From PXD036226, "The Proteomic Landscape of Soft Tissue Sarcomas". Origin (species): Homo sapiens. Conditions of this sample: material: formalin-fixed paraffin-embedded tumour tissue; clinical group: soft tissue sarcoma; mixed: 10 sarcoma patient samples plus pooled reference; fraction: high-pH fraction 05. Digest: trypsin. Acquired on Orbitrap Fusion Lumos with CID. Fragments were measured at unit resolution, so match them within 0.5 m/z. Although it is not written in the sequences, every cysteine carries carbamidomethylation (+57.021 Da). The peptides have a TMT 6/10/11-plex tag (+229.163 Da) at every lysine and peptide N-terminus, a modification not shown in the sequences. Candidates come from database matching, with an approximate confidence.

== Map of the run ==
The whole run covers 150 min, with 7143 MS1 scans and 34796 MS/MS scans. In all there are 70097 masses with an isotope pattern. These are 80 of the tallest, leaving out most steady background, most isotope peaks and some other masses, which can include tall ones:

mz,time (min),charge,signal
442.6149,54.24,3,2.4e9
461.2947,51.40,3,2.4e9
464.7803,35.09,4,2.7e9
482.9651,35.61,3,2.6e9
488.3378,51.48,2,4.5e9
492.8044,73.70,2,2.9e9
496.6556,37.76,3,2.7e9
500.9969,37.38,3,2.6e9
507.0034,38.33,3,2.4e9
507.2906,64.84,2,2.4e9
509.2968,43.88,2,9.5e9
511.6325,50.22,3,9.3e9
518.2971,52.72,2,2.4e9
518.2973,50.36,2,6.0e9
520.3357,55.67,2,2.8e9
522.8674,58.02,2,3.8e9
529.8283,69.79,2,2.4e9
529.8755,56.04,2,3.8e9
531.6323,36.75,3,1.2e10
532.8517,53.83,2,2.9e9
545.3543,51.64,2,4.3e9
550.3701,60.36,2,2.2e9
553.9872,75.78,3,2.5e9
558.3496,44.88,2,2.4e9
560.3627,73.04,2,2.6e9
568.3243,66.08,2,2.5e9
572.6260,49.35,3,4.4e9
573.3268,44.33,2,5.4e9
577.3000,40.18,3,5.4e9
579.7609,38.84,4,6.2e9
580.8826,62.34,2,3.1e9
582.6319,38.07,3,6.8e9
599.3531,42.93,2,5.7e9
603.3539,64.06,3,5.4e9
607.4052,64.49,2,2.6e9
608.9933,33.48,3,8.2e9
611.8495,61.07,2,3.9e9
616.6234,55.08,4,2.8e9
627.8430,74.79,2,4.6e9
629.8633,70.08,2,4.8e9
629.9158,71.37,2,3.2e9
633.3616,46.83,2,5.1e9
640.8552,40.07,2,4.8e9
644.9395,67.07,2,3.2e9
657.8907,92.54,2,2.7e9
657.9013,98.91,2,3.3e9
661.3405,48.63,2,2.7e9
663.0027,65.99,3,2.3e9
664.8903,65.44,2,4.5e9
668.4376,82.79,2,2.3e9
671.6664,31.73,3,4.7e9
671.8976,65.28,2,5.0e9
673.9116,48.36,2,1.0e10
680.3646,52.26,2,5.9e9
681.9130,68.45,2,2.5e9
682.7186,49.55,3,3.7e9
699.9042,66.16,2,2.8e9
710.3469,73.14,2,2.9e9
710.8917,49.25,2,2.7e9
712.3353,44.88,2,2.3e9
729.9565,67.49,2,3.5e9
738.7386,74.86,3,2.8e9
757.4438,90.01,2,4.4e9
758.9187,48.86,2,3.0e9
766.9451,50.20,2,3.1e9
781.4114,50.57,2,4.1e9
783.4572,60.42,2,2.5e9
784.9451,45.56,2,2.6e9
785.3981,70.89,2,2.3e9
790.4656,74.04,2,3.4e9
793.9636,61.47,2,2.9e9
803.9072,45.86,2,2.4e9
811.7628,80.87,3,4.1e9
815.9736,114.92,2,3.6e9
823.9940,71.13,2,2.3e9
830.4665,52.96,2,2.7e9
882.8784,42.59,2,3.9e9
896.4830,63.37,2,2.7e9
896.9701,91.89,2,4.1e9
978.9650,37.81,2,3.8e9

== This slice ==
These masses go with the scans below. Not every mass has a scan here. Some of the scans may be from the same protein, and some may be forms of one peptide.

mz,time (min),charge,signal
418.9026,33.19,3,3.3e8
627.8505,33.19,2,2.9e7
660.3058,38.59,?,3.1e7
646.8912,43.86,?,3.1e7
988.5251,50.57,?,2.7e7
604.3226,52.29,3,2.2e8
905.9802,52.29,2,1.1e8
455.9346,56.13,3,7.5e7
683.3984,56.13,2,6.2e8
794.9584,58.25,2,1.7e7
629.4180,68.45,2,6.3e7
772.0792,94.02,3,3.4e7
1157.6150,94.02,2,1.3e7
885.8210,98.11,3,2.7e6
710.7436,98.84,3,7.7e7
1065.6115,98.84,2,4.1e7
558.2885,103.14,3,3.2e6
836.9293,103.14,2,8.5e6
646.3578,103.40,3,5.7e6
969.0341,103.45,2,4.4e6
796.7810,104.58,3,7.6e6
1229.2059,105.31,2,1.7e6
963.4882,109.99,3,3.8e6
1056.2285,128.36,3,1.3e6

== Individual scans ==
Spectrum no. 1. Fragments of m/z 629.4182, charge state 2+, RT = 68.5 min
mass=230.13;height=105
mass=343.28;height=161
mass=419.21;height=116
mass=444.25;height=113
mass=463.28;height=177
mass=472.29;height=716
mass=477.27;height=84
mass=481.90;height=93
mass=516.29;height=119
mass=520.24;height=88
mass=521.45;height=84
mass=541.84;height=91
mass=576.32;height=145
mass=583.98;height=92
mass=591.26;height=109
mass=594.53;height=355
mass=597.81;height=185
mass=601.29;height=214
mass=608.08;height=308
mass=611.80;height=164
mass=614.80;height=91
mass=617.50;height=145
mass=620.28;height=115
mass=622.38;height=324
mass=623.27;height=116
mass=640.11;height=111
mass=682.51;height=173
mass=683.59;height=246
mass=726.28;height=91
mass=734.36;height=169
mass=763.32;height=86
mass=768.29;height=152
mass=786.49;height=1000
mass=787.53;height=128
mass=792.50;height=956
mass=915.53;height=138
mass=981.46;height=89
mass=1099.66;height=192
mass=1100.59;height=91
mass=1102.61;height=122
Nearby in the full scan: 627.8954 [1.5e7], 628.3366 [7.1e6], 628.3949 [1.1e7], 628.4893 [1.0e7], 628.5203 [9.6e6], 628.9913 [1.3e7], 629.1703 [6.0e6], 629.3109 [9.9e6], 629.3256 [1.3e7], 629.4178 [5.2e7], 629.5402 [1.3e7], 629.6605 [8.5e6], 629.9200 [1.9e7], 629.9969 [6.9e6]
Best candidate: LEPIISK
Estimated confidence: probable, 85%
Close rivals: none
Source protein: Aldehyde oxidase (AOX1, Q06278)
Ions assigned:
b1 343.28
a2 444.25
y2 463.28
b2 472.29
y3 576.32
p-H2O²⁺ 620.28
b4 682.51
y5 786.49
y5 isotope 787.53
y6 915.53

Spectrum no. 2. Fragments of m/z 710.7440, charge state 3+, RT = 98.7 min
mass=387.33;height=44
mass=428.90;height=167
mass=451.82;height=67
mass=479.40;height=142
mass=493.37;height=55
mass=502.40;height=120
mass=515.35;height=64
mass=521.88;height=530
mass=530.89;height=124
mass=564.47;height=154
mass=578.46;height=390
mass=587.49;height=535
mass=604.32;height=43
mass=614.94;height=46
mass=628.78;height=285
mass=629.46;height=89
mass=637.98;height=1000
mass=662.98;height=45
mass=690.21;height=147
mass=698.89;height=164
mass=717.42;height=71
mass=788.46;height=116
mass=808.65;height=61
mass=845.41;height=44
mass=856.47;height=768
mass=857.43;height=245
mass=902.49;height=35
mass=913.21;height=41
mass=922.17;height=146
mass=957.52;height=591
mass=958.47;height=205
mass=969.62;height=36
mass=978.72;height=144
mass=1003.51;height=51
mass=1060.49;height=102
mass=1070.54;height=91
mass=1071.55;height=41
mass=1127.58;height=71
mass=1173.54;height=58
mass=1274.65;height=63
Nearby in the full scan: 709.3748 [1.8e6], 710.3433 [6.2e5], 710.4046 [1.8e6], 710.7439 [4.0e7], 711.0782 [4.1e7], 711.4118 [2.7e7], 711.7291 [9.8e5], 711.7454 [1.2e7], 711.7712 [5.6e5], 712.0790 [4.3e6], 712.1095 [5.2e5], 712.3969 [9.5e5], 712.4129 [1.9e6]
Best candidate: SVGMIAGGTGITPMLQVIR
Estimated confidence: secure, 99%
Close rivals: none
Source protein: NADH-cytochrome b5 reductase 3 (CYB5R3, P00387)
Ions assigned:
y3 387.33
y7²⁺ 428.90
b8²⁺ 451.82
y8²⁺ 479.40
b9-H2O²⁺ 493.37
b9²⁺ 502.40
y4 515.35
b10-H2O²⁺ 521.88
b10²⁺ 530.89
y10²⁺ 564.47
b11-H2O²⁺ 578.46
b11²⁺ 587.49
b4 604.32
y11²⁺ 614.94
b12-H2O²⁺ 628.78
b12²⁺ 637.98
y13-H2O²⁺ 662.98
y14-NH3²⁺ or y14-H2O²⁺ 698.89
b5 717.42
b6 788.46
b15²⁺ 808.65
b7 845.41
y7 856.47
y7 isotope 857.43
b8 902.49
b17-H2O²⁺ 913.21
b17²⁺ 922.17
y8 957.52
y8 isotope 958.47
b18-H2O²⁺ 969.62
b18²⁺ 978.72
b9 1003.51
b10 1060.49
y9 1070.54
y9 isotope 1071.55
y10 1127.58
b11 1173.54
b12 1274.65

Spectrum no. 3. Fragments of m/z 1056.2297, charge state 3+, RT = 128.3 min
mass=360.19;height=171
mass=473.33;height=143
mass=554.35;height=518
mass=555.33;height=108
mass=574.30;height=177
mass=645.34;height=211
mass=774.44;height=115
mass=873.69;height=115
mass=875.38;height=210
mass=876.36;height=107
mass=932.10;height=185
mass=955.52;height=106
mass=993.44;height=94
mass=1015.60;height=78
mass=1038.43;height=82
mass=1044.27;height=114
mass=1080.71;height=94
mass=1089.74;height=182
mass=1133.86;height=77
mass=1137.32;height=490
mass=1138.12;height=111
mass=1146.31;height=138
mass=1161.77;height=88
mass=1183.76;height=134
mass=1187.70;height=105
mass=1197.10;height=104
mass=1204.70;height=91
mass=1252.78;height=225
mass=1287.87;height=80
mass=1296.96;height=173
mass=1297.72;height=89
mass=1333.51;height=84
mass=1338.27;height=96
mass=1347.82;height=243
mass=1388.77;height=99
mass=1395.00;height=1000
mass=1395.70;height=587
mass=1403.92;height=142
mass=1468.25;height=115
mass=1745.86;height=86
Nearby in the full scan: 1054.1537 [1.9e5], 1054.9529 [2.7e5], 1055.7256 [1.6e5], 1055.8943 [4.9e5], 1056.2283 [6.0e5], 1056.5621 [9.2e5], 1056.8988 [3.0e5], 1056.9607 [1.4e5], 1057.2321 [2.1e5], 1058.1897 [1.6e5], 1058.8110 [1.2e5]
Best candidate: NPLPPIDLADIEDLSEDTLTEATLQGR as its M+1 isotope
Estimated confidence: probable, 85%
Close rivals: none
Source protein: Uncharacterized protein C9orf40 (C9orf40, Q8IXQ3)
Ions assigned:
y3 360.19
y4 473.33
b3 554.35
b3 isotope 555.33
y5 574.30
y6 645.34
y7 774.44
b14²⁺ 873.69
y8 875.38
y8 isotope 876.36
b18-H2O²⁺ 1080.71
b19-H2O²⁺ 1137.32
b19²⁺ 1146.31
b20²⁺ 1197.10
y11 1204.70
b22-H2O²⁺ 1287.87
b22²⁺ 1296.96
b23-H2O²⁺ 1338.27
b11 1388.77
b24-H2O²⁺ 1395.00
b24²⁺ 1403.92
b25²⁺ 1468.25
b14 1745.86

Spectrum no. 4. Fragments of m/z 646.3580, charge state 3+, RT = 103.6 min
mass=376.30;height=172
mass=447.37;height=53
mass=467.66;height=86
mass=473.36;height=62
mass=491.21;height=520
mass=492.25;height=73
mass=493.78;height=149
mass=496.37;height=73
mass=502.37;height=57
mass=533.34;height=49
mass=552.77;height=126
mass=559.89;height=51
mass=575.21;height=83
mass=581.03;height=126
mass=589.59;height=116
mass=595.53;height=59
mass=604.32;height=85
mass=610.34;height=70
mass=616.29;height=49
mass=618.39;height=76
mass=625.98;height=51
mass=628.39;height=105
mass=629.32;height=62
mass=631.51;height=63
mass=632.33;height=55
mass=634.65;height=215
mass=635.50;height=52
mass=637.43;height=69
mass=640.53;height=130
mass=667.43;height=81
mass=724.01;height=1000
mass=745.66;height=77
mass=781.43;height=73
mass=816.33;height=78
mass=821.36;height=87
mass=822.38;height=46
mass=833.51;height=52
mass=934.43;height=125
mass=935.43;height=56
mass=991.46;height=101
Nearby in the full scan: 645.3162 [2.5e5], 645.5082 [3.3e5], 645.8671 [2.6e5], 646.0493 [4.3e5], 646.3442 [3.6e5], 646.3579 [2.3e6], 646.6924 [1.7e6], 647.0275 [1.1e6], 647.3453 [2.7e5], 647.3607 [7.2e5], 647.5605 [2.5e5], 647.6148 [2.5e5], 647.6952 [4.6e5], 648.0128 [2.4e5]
Best candidate: EEFWLGLDNLN(+0.98)K
Estimated confidence: secure, 99%
Close rivals: none
Source protein: Tenascin (TNC, P24821)
Ions assigned:
y1 376.30
b5²⁺ 467.66
y2 491.21
y2 isotope 492.25
y7-NH3²⁺ or y7-H2O²⁺ 493.78
b6²⁺ 496.37
y7²⁺ 502.37
b7²⁺ 552.77
y3 604.32
b8²⁺ 610.34
p-H2O³⁺ 640.53
b9²⁺ 667.43
b10²⁺ 724.01
y5-NH3 816.33
b4 821.36
b4 isotope 822.38
y5 833.51
b5 934.43
b5 isotope 935.43
b6 991.46

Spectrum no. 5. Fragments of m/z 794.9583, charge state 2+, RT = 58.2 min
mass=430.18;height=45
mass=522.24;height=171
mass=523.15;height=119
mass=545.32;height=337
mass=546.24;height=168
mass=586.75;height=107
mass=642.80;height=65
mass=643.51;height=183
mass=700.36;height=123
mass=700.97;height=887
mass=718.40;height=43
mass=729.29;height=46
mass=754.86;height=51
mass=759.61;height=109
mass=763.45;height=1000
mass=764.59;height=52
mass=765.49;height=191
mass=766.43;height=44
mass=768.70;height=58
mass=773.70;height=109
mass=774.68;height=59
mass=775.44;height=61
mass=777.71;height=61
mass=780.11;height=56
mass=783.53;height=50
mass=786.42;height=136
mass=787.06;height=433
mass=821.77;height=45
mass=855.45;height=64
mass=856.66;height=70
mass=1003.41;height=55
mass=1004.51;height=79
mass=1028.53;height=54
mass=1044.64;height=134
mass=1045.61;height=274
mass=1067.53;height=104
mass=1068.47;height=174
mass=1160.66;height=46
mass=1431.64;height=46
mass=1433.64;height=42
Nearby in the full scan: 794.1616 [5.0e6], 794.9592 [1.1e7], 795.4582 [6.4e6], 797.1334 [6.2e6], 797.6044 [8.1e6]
Best candidate: unassigned

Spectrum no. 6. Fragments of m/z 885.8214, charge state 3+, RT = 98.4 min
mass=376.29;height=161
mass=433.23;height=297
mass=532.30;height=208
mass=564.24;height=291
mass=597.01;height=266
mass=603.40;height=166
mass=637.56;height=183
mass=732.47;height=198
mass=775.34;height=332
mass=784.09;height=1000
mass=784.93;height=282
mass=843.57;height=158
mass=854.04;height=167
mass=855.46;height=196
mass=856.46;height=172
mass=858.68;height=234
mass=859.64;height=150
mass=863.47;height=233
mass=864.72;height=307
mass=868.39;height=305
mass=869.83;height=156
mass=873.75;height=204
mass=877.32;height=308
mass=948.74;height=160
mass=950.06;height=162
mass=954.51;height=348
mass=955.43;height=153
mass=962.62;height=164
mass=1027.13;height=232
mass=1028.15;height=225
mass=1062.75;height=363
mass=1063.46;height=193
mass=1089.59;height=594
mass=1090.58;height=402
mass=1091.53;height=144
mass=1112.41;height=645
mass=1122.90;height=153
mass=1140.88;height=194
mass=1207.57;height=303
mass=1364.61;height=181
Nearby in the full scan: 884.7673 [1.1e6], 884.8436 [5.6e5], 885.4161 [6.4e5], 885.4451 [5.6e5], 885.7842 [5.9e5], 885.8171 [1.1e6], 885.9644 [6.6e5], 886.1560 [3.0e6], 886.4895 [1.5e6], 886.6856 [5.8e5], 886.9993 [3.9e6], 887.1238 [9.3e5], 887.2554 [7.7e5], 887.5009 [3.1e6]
Best candidate: VYSIYVHTVCDPLFEAVGK
Estimated confidence: secure, 99%
Close rivals: none
Source protein: Caveolin-1 (CAV1, Q03135)
Ions assigned:
y1 376.29
y2 433.23
y3 532.30
b8²⁺ 597.01
y4 603.40
b9-H2O²⁺ 637.56
y5 or y11²⁺ 732.47
b11²⁺ 784.09
b5 855.46
b6 954.51
b6 isotope 955.43
b14²⁺ 962.62
b15²⁺ 1027.13
b16²⁺ 1062.75
y8 1089.59
y8 isotope 1090.58
b17²⁺ 1112.41
b18²⁺ 1140.88
y10 1364.61

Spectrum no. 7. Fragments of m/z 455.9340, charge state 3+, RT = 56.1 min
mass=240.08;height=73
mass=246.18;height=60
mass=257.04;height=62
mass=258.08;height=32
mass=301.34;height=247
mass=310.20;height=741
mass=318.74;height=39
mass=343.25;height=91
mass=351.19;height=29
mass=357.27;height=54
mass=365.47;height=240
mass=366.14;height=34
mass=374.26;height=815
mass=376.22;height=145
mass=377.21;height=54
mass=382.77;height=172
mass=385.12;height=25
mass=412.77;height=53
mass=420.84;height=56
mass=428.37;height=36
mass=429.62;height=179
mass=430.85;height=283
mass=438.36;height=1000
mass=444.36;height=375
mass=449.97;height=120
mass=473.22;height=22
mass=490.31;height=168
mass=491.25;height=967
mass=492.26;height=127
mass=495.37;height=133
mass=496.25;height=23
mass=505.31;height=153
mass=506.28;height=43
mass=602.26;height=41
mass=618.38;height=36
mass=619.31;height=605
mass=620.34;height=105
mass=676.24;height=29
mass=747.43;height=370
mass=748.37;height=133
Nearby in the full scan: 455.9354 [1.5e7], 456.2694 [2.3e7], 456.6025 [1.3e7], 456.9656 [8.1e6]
Best candidate: M(+15.99)ELEIEK
Estimated confidence: probable, 85%
Close rivals: EIFQNEK (outside chance, 5%); DQFQLEK (outside chance, 5%)
The fragments do not clearly separate these candidates.
Source protein: Protein hinderin (KIAA1328, Q86T90)
Ions assigned (first sequence):
b3²⁺ or y3²⁺ 310.20
y4²⁺ 374.26
y1 376.22
y5²⁺ 430.85
p-H2O³⁺ 449.97
y6²⁺ 495.37
y2 505.31
y3 618.38
b3 619.31
b3 isotope 620.34
y4 747.43

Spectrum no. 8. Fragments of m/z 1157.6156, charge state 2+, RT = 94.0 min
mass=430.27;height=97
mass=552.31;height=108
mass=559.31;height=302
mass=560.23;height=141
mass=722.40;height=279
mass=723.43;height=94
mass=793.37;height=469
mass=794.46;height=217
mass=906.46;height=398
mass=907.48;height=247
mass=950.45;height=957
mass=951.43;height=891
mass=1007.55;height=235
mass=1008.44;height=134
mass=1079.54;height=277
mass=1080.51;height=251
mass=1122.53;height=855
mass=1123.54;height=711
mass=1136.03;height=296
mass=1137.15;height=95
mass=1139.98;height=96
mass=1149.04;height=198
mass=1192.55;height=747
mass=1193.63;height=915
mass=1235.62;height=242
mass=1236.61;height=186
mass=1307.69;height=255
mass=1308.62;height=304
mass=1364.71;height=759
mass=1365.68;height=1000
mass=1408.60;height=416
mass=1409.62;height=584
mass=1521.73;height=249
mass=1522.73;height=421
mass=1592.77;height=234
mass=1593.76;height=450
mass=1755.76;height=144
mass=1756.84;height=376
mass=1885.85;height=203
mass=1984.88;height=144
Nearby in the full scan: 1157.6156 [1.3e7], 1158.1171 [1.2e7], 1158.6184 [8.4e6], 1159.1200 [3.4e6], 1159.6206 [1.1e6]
Best candidate: TVEYALTDLEPATEYTLR
Estimated confidence: secure, 99%
Close rivals: none
Source protein: Tenascin (TNC, P24821)
Ions assigned:
b2 430.27
y4 552.31
b3 559.31
b3 isotope 560.23
b4 722.40
b4 isotope 723.43
b5 793.37
b5 isotope 794.46
b6 906.46
b6 isotope 907.48
y8 950.45
b7 1007.55
b7 isotope 1008.44
y9 1079.54
b8 1122.53
b8 isotope 1123.54
y10 1192.55
b9 1235.62
b9 isotope 1236.61
y11 1307.69
b10 1364.71
y12 1408.60
y13 1521.73
y14 1592.77
y15 1755.76

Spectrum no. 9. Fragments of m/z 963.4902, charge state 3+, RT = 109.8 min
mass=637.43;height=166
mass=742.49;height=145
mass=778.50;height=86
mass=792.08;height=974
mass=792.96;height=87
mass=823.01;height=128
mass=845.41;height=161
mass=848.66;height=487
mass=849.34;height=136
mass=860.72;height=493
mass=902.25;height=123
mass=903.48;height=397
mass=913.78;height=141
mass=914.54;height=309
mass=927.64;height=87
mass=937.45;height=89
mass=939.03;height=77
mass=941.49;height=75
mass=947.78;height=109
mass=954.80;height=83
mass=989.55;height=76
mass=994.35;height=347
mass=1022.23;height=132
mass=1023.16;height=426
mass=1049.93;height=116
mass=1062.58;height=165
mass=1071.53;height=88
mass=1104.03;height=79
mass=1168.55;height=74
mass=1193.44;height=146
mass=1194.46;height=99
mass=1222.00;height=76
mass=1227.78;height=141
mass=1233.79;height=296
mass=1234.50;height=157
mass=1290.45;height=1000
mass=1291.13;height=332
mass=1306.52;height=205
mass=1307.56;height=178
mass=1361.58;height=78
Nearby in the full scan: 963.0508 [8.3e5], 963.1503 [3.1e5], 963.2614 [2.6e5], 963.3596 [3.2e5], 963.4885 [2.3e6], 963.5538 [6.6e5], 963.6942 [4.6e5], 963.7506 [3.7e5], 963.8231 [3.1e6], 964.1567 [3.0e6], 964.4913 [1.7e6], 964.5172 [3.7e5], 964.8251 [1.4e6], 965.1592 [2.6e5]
Best candidate: DHLPPPEEEPLVLMCGPPPMIQY
Estimated confidence: secure, 99%
Close rivals: none
Source protein: NADH-cytochrome b5 reductase 3 (CYB5R3, P00387)
Ions assigned:
b9²⁺ 637.43
b11²⁺ 742.49
b12²⁺ 792.08
y7 845.41
b13²⁺ 848.66
y8 902.25
b14²⁺ 913.78
b15²⁺ 994.35
b17²⁺ 1071.53
b19²⁺ 1168.55
y10 1193.44
y10 isotope 1194.46
b20²⁺ 1233.79
b21²⁺ 1290.45
y11 1306.52
y11 isotope 1307.56

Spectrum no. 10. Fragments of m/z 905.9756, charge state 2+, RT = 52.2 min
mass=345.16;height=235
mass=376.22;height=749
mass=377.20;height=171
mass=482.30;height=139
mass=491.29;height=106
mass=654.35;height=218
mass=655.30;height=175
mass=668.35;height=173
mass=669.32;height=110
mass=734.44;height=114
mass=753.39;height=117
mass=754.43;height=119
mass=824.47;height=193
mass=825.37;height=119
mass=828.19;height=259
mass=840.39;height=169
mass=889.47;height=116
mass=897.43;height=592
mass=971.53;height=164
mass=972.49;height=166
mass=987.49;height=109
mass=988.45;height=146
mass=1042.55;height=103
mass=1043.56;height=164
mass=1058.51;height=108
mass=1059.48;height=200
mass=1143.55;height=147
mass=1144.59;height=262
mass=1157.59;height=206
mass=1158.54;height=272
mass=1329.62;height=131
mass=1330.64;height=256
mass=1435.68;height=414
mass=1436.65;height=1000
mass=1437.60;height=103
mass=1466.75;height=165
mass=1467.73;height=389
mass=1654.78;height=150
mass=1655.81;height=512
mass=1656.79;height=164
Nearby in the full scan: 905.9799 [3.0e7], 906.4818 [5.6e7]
Best candidate: DHGETAFAVYDK
Estimated confidence: probable, 90%
Close rivals: none
Source protein: Tenascin (TNC, P24821)
Ions assigned:
b1 345.16
y1 376.22
y1 isotope 377.20
b2 482.30
y2 491.29
y3 654.35
b4 668.35
y4 753.39
y5 824.47
y5 isotope 825.37
b6 840.39
p-H2O²⁺ 897.43
y6 971.53
b7 987.49
y7 1042.55
b8 1058.51
y8 1143.55
b9 1157.59
y10 1329.62
b11 1435.68
y11 1466.75

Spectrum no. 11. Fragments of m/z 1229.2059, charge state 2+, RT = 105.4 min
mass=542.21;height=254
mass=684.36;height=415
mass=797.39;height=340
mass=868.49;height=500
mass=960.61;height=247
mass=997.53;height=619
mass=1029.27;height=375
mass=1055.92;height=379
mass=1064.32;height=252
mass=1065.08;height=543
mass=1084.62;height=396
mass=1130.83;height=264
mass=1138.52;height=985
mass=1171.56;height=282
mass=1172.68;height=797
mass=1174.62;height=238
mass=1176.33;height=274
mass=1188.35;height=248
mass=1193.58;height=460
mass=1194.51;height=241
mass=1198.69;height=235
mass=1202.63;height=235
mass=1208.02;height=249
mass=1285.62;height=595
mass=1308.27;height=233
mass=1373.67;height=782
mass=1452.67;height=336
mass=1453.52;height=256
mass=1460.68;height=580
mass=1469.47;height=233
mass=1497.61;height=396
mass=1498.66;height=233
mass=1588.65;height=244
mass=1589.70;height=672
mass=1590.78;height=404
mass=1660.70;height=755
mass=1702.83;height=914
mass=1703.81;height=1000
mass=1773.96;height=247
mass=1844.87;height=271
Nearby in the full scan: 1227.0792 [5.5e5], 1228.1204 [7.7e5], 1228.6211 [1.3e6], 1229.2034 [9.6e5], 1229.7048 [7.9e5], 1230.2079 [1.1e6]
Best candidate: ALQAALAESGGSPDVLQMLK
Estimated confidence: secure, 99%
Close rivals: none
Source protein: Tumor necrosis factor receptor type 1-associated DEATH domain protein (TRADD, Q15628)
Ions assigned:
b3 542.21
b5 684.36
b6 797.39
b7 868.49
y6 960.61
b8 997.53
b9 1084.62
y8 1172.68
b11 1198.69
b12 1285.62
y11 1373.67
y12 1460.68
b14 1497.61
b14 isotope 1498.66
y13 1589.70
y13 isotope 1590.78
y14 1660.70
y15 1773.96
y16 1844.87

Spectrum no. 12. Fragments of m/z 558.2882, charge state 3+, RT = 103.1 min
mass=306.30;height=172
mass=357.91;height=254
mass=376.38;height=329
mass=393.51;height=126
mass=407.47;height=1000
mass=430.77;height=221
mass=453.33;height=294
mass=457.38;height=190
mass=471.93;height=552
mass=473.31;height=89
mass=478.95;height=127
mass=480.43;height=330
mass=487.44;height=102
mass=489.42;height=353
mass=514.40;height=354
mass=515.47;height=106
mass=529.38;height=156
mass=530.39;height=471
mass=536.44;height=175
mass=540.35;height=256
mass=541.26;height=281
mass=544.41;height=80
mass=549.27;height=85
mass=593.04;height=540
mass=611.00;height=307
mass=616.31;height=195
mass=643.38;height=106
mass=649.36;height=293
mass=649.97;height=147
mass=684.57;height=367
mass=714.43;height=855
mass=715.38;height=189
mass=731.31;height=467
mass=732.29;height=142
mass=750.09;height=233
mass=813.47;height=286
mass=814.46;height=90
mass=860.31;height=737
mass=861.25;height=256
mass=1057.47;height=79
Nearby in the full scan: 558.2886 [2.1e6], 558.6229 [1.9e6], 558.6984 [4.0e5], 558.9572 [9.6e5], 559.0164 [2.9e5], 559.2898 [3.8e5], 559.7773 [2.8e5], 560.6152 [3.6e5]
Best candidate: WLGGAVEDYFMR
Estimated confidence: secure, 99%
Close rivals: none
Source protein: Pre-rRNA-processing protein TSR2 homolog (TSR2, Q969E8)
Ions assigned:
y2 306.30
b6²⁺ 407.47
y6²⁺ 430.77
y3 453.33
b7²⁺ 471.93
y7²⁺ 480.43
b2 529.38
y9²⁺ 544.41
b9²⁺ 611.00
y4 616.31
b4 643.38
b10²⁺ 684.57
b5 714.43
b5 isotope 715.38
y5 731.31
y5 isotope 732.29
b11²⁺ 750.09
b6 813.47
b6 isotope 814.46
y6 860.31
y6 isotope 861.25
b8 1057.47

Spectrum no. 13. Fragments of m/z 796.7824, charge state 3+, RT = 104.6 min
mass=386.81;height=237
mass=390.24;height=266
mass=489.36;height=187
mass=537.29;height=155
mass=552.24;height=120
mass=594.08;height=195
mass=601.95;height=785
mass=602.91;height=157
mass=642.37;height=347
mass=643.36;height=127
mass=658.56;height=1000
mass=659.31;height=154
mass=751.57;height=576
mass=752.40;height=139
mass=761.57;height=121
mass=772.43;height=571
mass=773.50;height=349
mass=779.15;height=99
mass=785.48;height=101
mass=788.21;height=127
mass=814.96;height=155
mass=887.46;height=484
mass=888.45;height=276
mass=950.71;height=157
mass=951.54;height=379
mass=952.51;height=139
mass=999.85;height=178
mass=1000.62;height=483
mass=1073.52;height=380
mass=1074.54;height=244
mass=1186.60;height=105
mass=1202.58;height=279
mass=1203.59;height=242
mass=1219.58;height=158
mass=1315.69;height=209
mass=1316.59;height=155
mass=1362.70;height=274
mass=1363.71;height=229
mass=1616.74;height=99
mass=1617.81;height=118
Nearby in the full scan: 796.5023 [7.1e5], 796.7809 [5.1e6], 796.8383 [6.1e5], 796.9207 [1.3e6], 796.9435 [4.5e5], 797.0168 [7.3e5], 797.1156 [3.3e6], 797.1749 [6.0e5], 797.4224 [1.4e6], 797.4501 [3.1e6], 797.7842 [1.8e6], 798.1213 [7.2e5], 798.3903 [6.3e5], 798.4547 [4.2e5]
Best candidate: no peptide assigned

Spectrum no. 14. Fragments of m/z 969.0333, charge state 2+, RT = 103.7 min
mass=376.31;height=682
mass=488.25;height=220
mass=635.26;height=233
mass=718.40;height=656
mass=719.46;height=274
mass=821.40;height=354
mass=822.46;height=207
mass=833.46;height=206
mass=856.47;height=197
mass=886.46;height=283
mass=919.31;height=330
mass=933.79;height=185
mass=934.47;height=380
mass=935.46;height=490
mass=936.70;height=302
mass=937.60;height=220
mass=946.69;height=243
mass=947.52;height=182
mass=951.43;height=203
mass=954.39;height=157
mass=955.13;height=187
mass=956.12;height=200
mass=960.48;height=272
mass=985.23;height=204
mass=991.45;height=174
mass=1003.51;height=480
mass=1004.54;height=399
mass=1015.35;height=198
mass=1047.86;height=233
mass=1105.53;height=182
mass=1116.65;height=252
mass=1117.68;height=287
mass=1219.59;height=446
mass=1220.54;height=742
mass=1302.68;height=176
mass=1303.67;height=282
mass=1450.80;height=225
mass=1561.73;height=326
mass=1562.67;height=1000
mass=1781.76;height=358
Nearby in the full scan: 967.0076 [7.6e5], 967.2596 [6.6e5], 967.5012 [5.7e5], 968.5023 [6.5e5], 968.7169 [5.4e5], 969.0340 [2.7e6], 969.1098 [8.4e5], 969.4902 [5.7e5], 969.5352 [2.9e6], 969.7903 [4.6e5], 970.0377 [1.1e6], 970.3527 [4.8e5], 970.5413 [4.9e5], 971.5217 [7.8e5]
The same neutral mass as scan 4, at another charge and at about the same time. Shared peaks include scan 4's b4, b5, b6, y1 and y5.
Best candidate: EEFWLGLDNLN(+0.98)K
Estimated confidence: probable, 90%
Close rivals: EEFWLGLDN(+0.98)LNK (outside chance, 10%)
The doubt is over which residue is modified.
Source protein: Tenascin (TNC, P24821)
Ions assigned (first sequence):
y1 376.31
b2 488.25
b3 635.26
y4 718.40
y4 isotope 719.46
b4 821.40
b4 isotope 822.46
y5 833.46
b5 934.47
y6 946.69
y6 isotope 947.52
b6 991.45
y7 1003.51
y8 1116.65
b8 1219.59
y9 1302.68
b11 1561.73

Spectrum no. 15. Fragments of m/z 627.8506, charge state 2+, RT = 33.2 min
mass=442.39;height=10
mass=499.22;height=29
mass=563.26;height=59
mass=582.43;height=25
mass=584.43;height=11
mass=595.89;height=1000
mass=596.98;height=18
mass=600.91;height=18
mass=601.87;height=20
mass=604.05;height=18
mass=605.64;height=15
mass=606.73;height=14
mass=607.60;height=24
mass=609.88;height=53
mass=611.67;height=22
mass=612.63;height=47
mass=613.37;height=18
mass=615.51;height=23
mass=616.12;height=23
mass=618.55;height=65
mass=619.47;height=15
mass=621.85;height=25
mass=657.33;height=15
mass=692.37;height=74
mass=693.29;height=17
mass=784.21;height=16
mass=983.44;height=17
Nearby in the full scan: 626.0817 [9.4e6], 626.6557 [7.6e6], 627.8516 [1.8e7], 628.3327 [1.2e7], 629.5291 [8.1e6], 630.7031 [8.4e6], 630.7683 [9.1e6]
Best candidate: M(+15.99)ADLHAVPR
Estimated confidence: probable, 90%
Close rivals: none
Source protein: Dihydropyrimidinase-related protein 3 (DPYSL3, Q14195)
Ions assigned:
b3 563.26
y6 692.37
y6 isotope 693.29

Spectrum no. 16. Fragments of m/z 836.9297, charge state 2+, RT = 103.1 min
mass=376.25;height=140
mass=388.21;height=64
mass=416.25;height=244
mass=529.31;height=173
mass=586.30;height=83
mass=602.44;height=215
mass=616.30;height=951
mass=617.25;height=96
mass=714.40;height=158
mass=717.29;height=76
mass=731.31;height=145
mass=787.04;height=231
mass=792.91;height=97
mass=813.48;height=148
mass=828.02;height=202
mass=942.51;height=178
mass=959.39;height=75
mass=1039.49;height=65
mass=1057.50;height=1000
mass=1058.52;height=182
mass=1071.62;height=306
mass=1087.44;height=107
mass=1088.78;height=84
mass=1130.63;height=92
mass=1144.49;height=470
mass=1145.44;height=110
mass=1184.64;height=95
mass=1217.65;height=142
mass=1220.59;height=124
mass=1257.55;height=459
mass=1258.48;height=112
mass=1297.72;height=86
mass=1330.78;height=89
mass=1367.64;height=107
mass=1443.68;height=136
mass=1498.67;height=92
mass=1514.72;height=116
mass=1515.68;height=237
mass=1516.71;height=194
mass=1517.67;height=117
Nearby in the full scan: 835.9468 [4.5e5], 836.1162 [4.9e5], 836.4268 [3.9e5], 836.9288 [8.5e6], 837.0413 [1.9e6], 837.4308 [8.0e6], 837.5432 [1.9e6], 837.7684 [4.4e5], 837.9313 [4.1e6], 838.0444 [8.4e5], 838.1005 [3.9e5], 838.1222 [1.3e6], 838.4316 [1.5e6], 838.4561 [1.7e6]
The same neutral mass as scan 12, in a different charge state and at about the same time. Recurring here: scan 12's b2, b5, b6, b8, y4 and y5.
Best candidate: WLGGAVEDYFMR
Estimated confidence: secure, 99%
Close rivals: none
Source protein: Pre-rRNA-processing protein TSR2 homolog (TSR2, Q969E8)
Ions assigned:
a1 388.21
b1 416.25
b2 529.31
b3 586.30
y4 616.30
y4 isotope 617.25
b5 714.40
y5 731.31
b6 813.48
p-H2O²⁺ 828.02
b7 942.51
y7 959.39
b8-H2O 1039.49
b8 1057.50
b8 isotope 1058.52
y9 1087.44
y10 1144.49
y10 isotope 1145.44
b9 1220.59
y11 1257.55
y11 isotope 1258.48
b10 1367.64
b11 1498.67

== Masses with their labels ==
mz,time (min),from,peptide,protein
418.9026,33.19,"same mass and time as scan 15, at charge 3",M(+15.99)ADLHAVPR,DPYSL3
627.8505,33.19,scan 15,M(+15.99)ADLHAVPR,DPYSL3
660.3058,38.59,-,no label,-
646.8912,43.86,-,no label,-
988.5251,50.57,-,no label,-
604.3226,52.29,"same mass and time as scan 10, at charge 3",DHGETAFAVYDK,TNC
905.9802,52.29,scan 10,DHGETAFAVYDK,TNC
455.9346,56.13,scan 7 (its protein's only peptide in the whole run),M(+15.99)ELEIEK,KIAA1328 (rests on one peptide)
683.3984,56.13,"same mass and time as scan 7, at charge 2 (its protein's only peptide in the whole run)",M(+15.99)ELEIEK,KIAA1328 (rests on one peptide)
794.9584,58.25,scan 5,no label,-
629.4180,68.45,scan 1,LEPIISK,AOX1
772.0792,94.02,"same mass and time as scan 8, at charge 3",TVEYALTDLEPATEYTLR,TNC
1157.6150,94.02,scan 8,TVEYALTDLEPATEYTLR,TNC
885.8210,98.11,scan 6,VYSIYVHTVCDPLFEAVGK,CAV1
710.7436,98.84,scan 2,SVGMIAGGTGITPMLQVIR,CYB5R3
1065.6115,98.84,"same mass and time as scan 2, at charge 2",SVGMIAGGTGITPMLQVIR,CYB5R3
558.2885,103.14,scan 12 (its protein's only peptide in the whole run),WLGGAVEDYFMR,TSR2 (rests on one peptide)
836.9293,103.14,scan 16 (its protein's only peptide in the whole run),WLGGAVEDYFMR,TSR2 (rests on one peptide)
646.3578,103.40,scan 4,EEFWLGLDNLN(+0.98)K,TNC
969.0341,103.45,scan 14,EEFWLGLDNLN(+0.98)K (site uncertain),TNC
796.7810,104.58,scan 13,no label,-
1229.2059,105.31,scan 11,ALQAALAESGGSPDVLQMLK,TRADD
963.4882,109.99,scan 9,DHLPPPEEEPLVLMCGPPPMIQY,CYB5R3
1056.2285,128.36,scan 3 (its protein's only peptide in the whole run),NPLPPIDLADIEDLSEDTLTEATLQGR as its M+1 isotope,C9orf40 (rests on one peptide)

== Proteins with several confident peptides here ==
- Scans 2 and 9: 2 peptides of NADH-cytochrome b5 reductase 3 (CYB5R3, P00387). These scans cover residues 174-192 and 260-282 of its 301 residues.
- Scans 4, 8, 10 and 14: 3 peptides of Tenascin (TNC, P24821). These scans cover residues 1849-1866, 2052-2063 and 2078-2089 of its 2201 residues.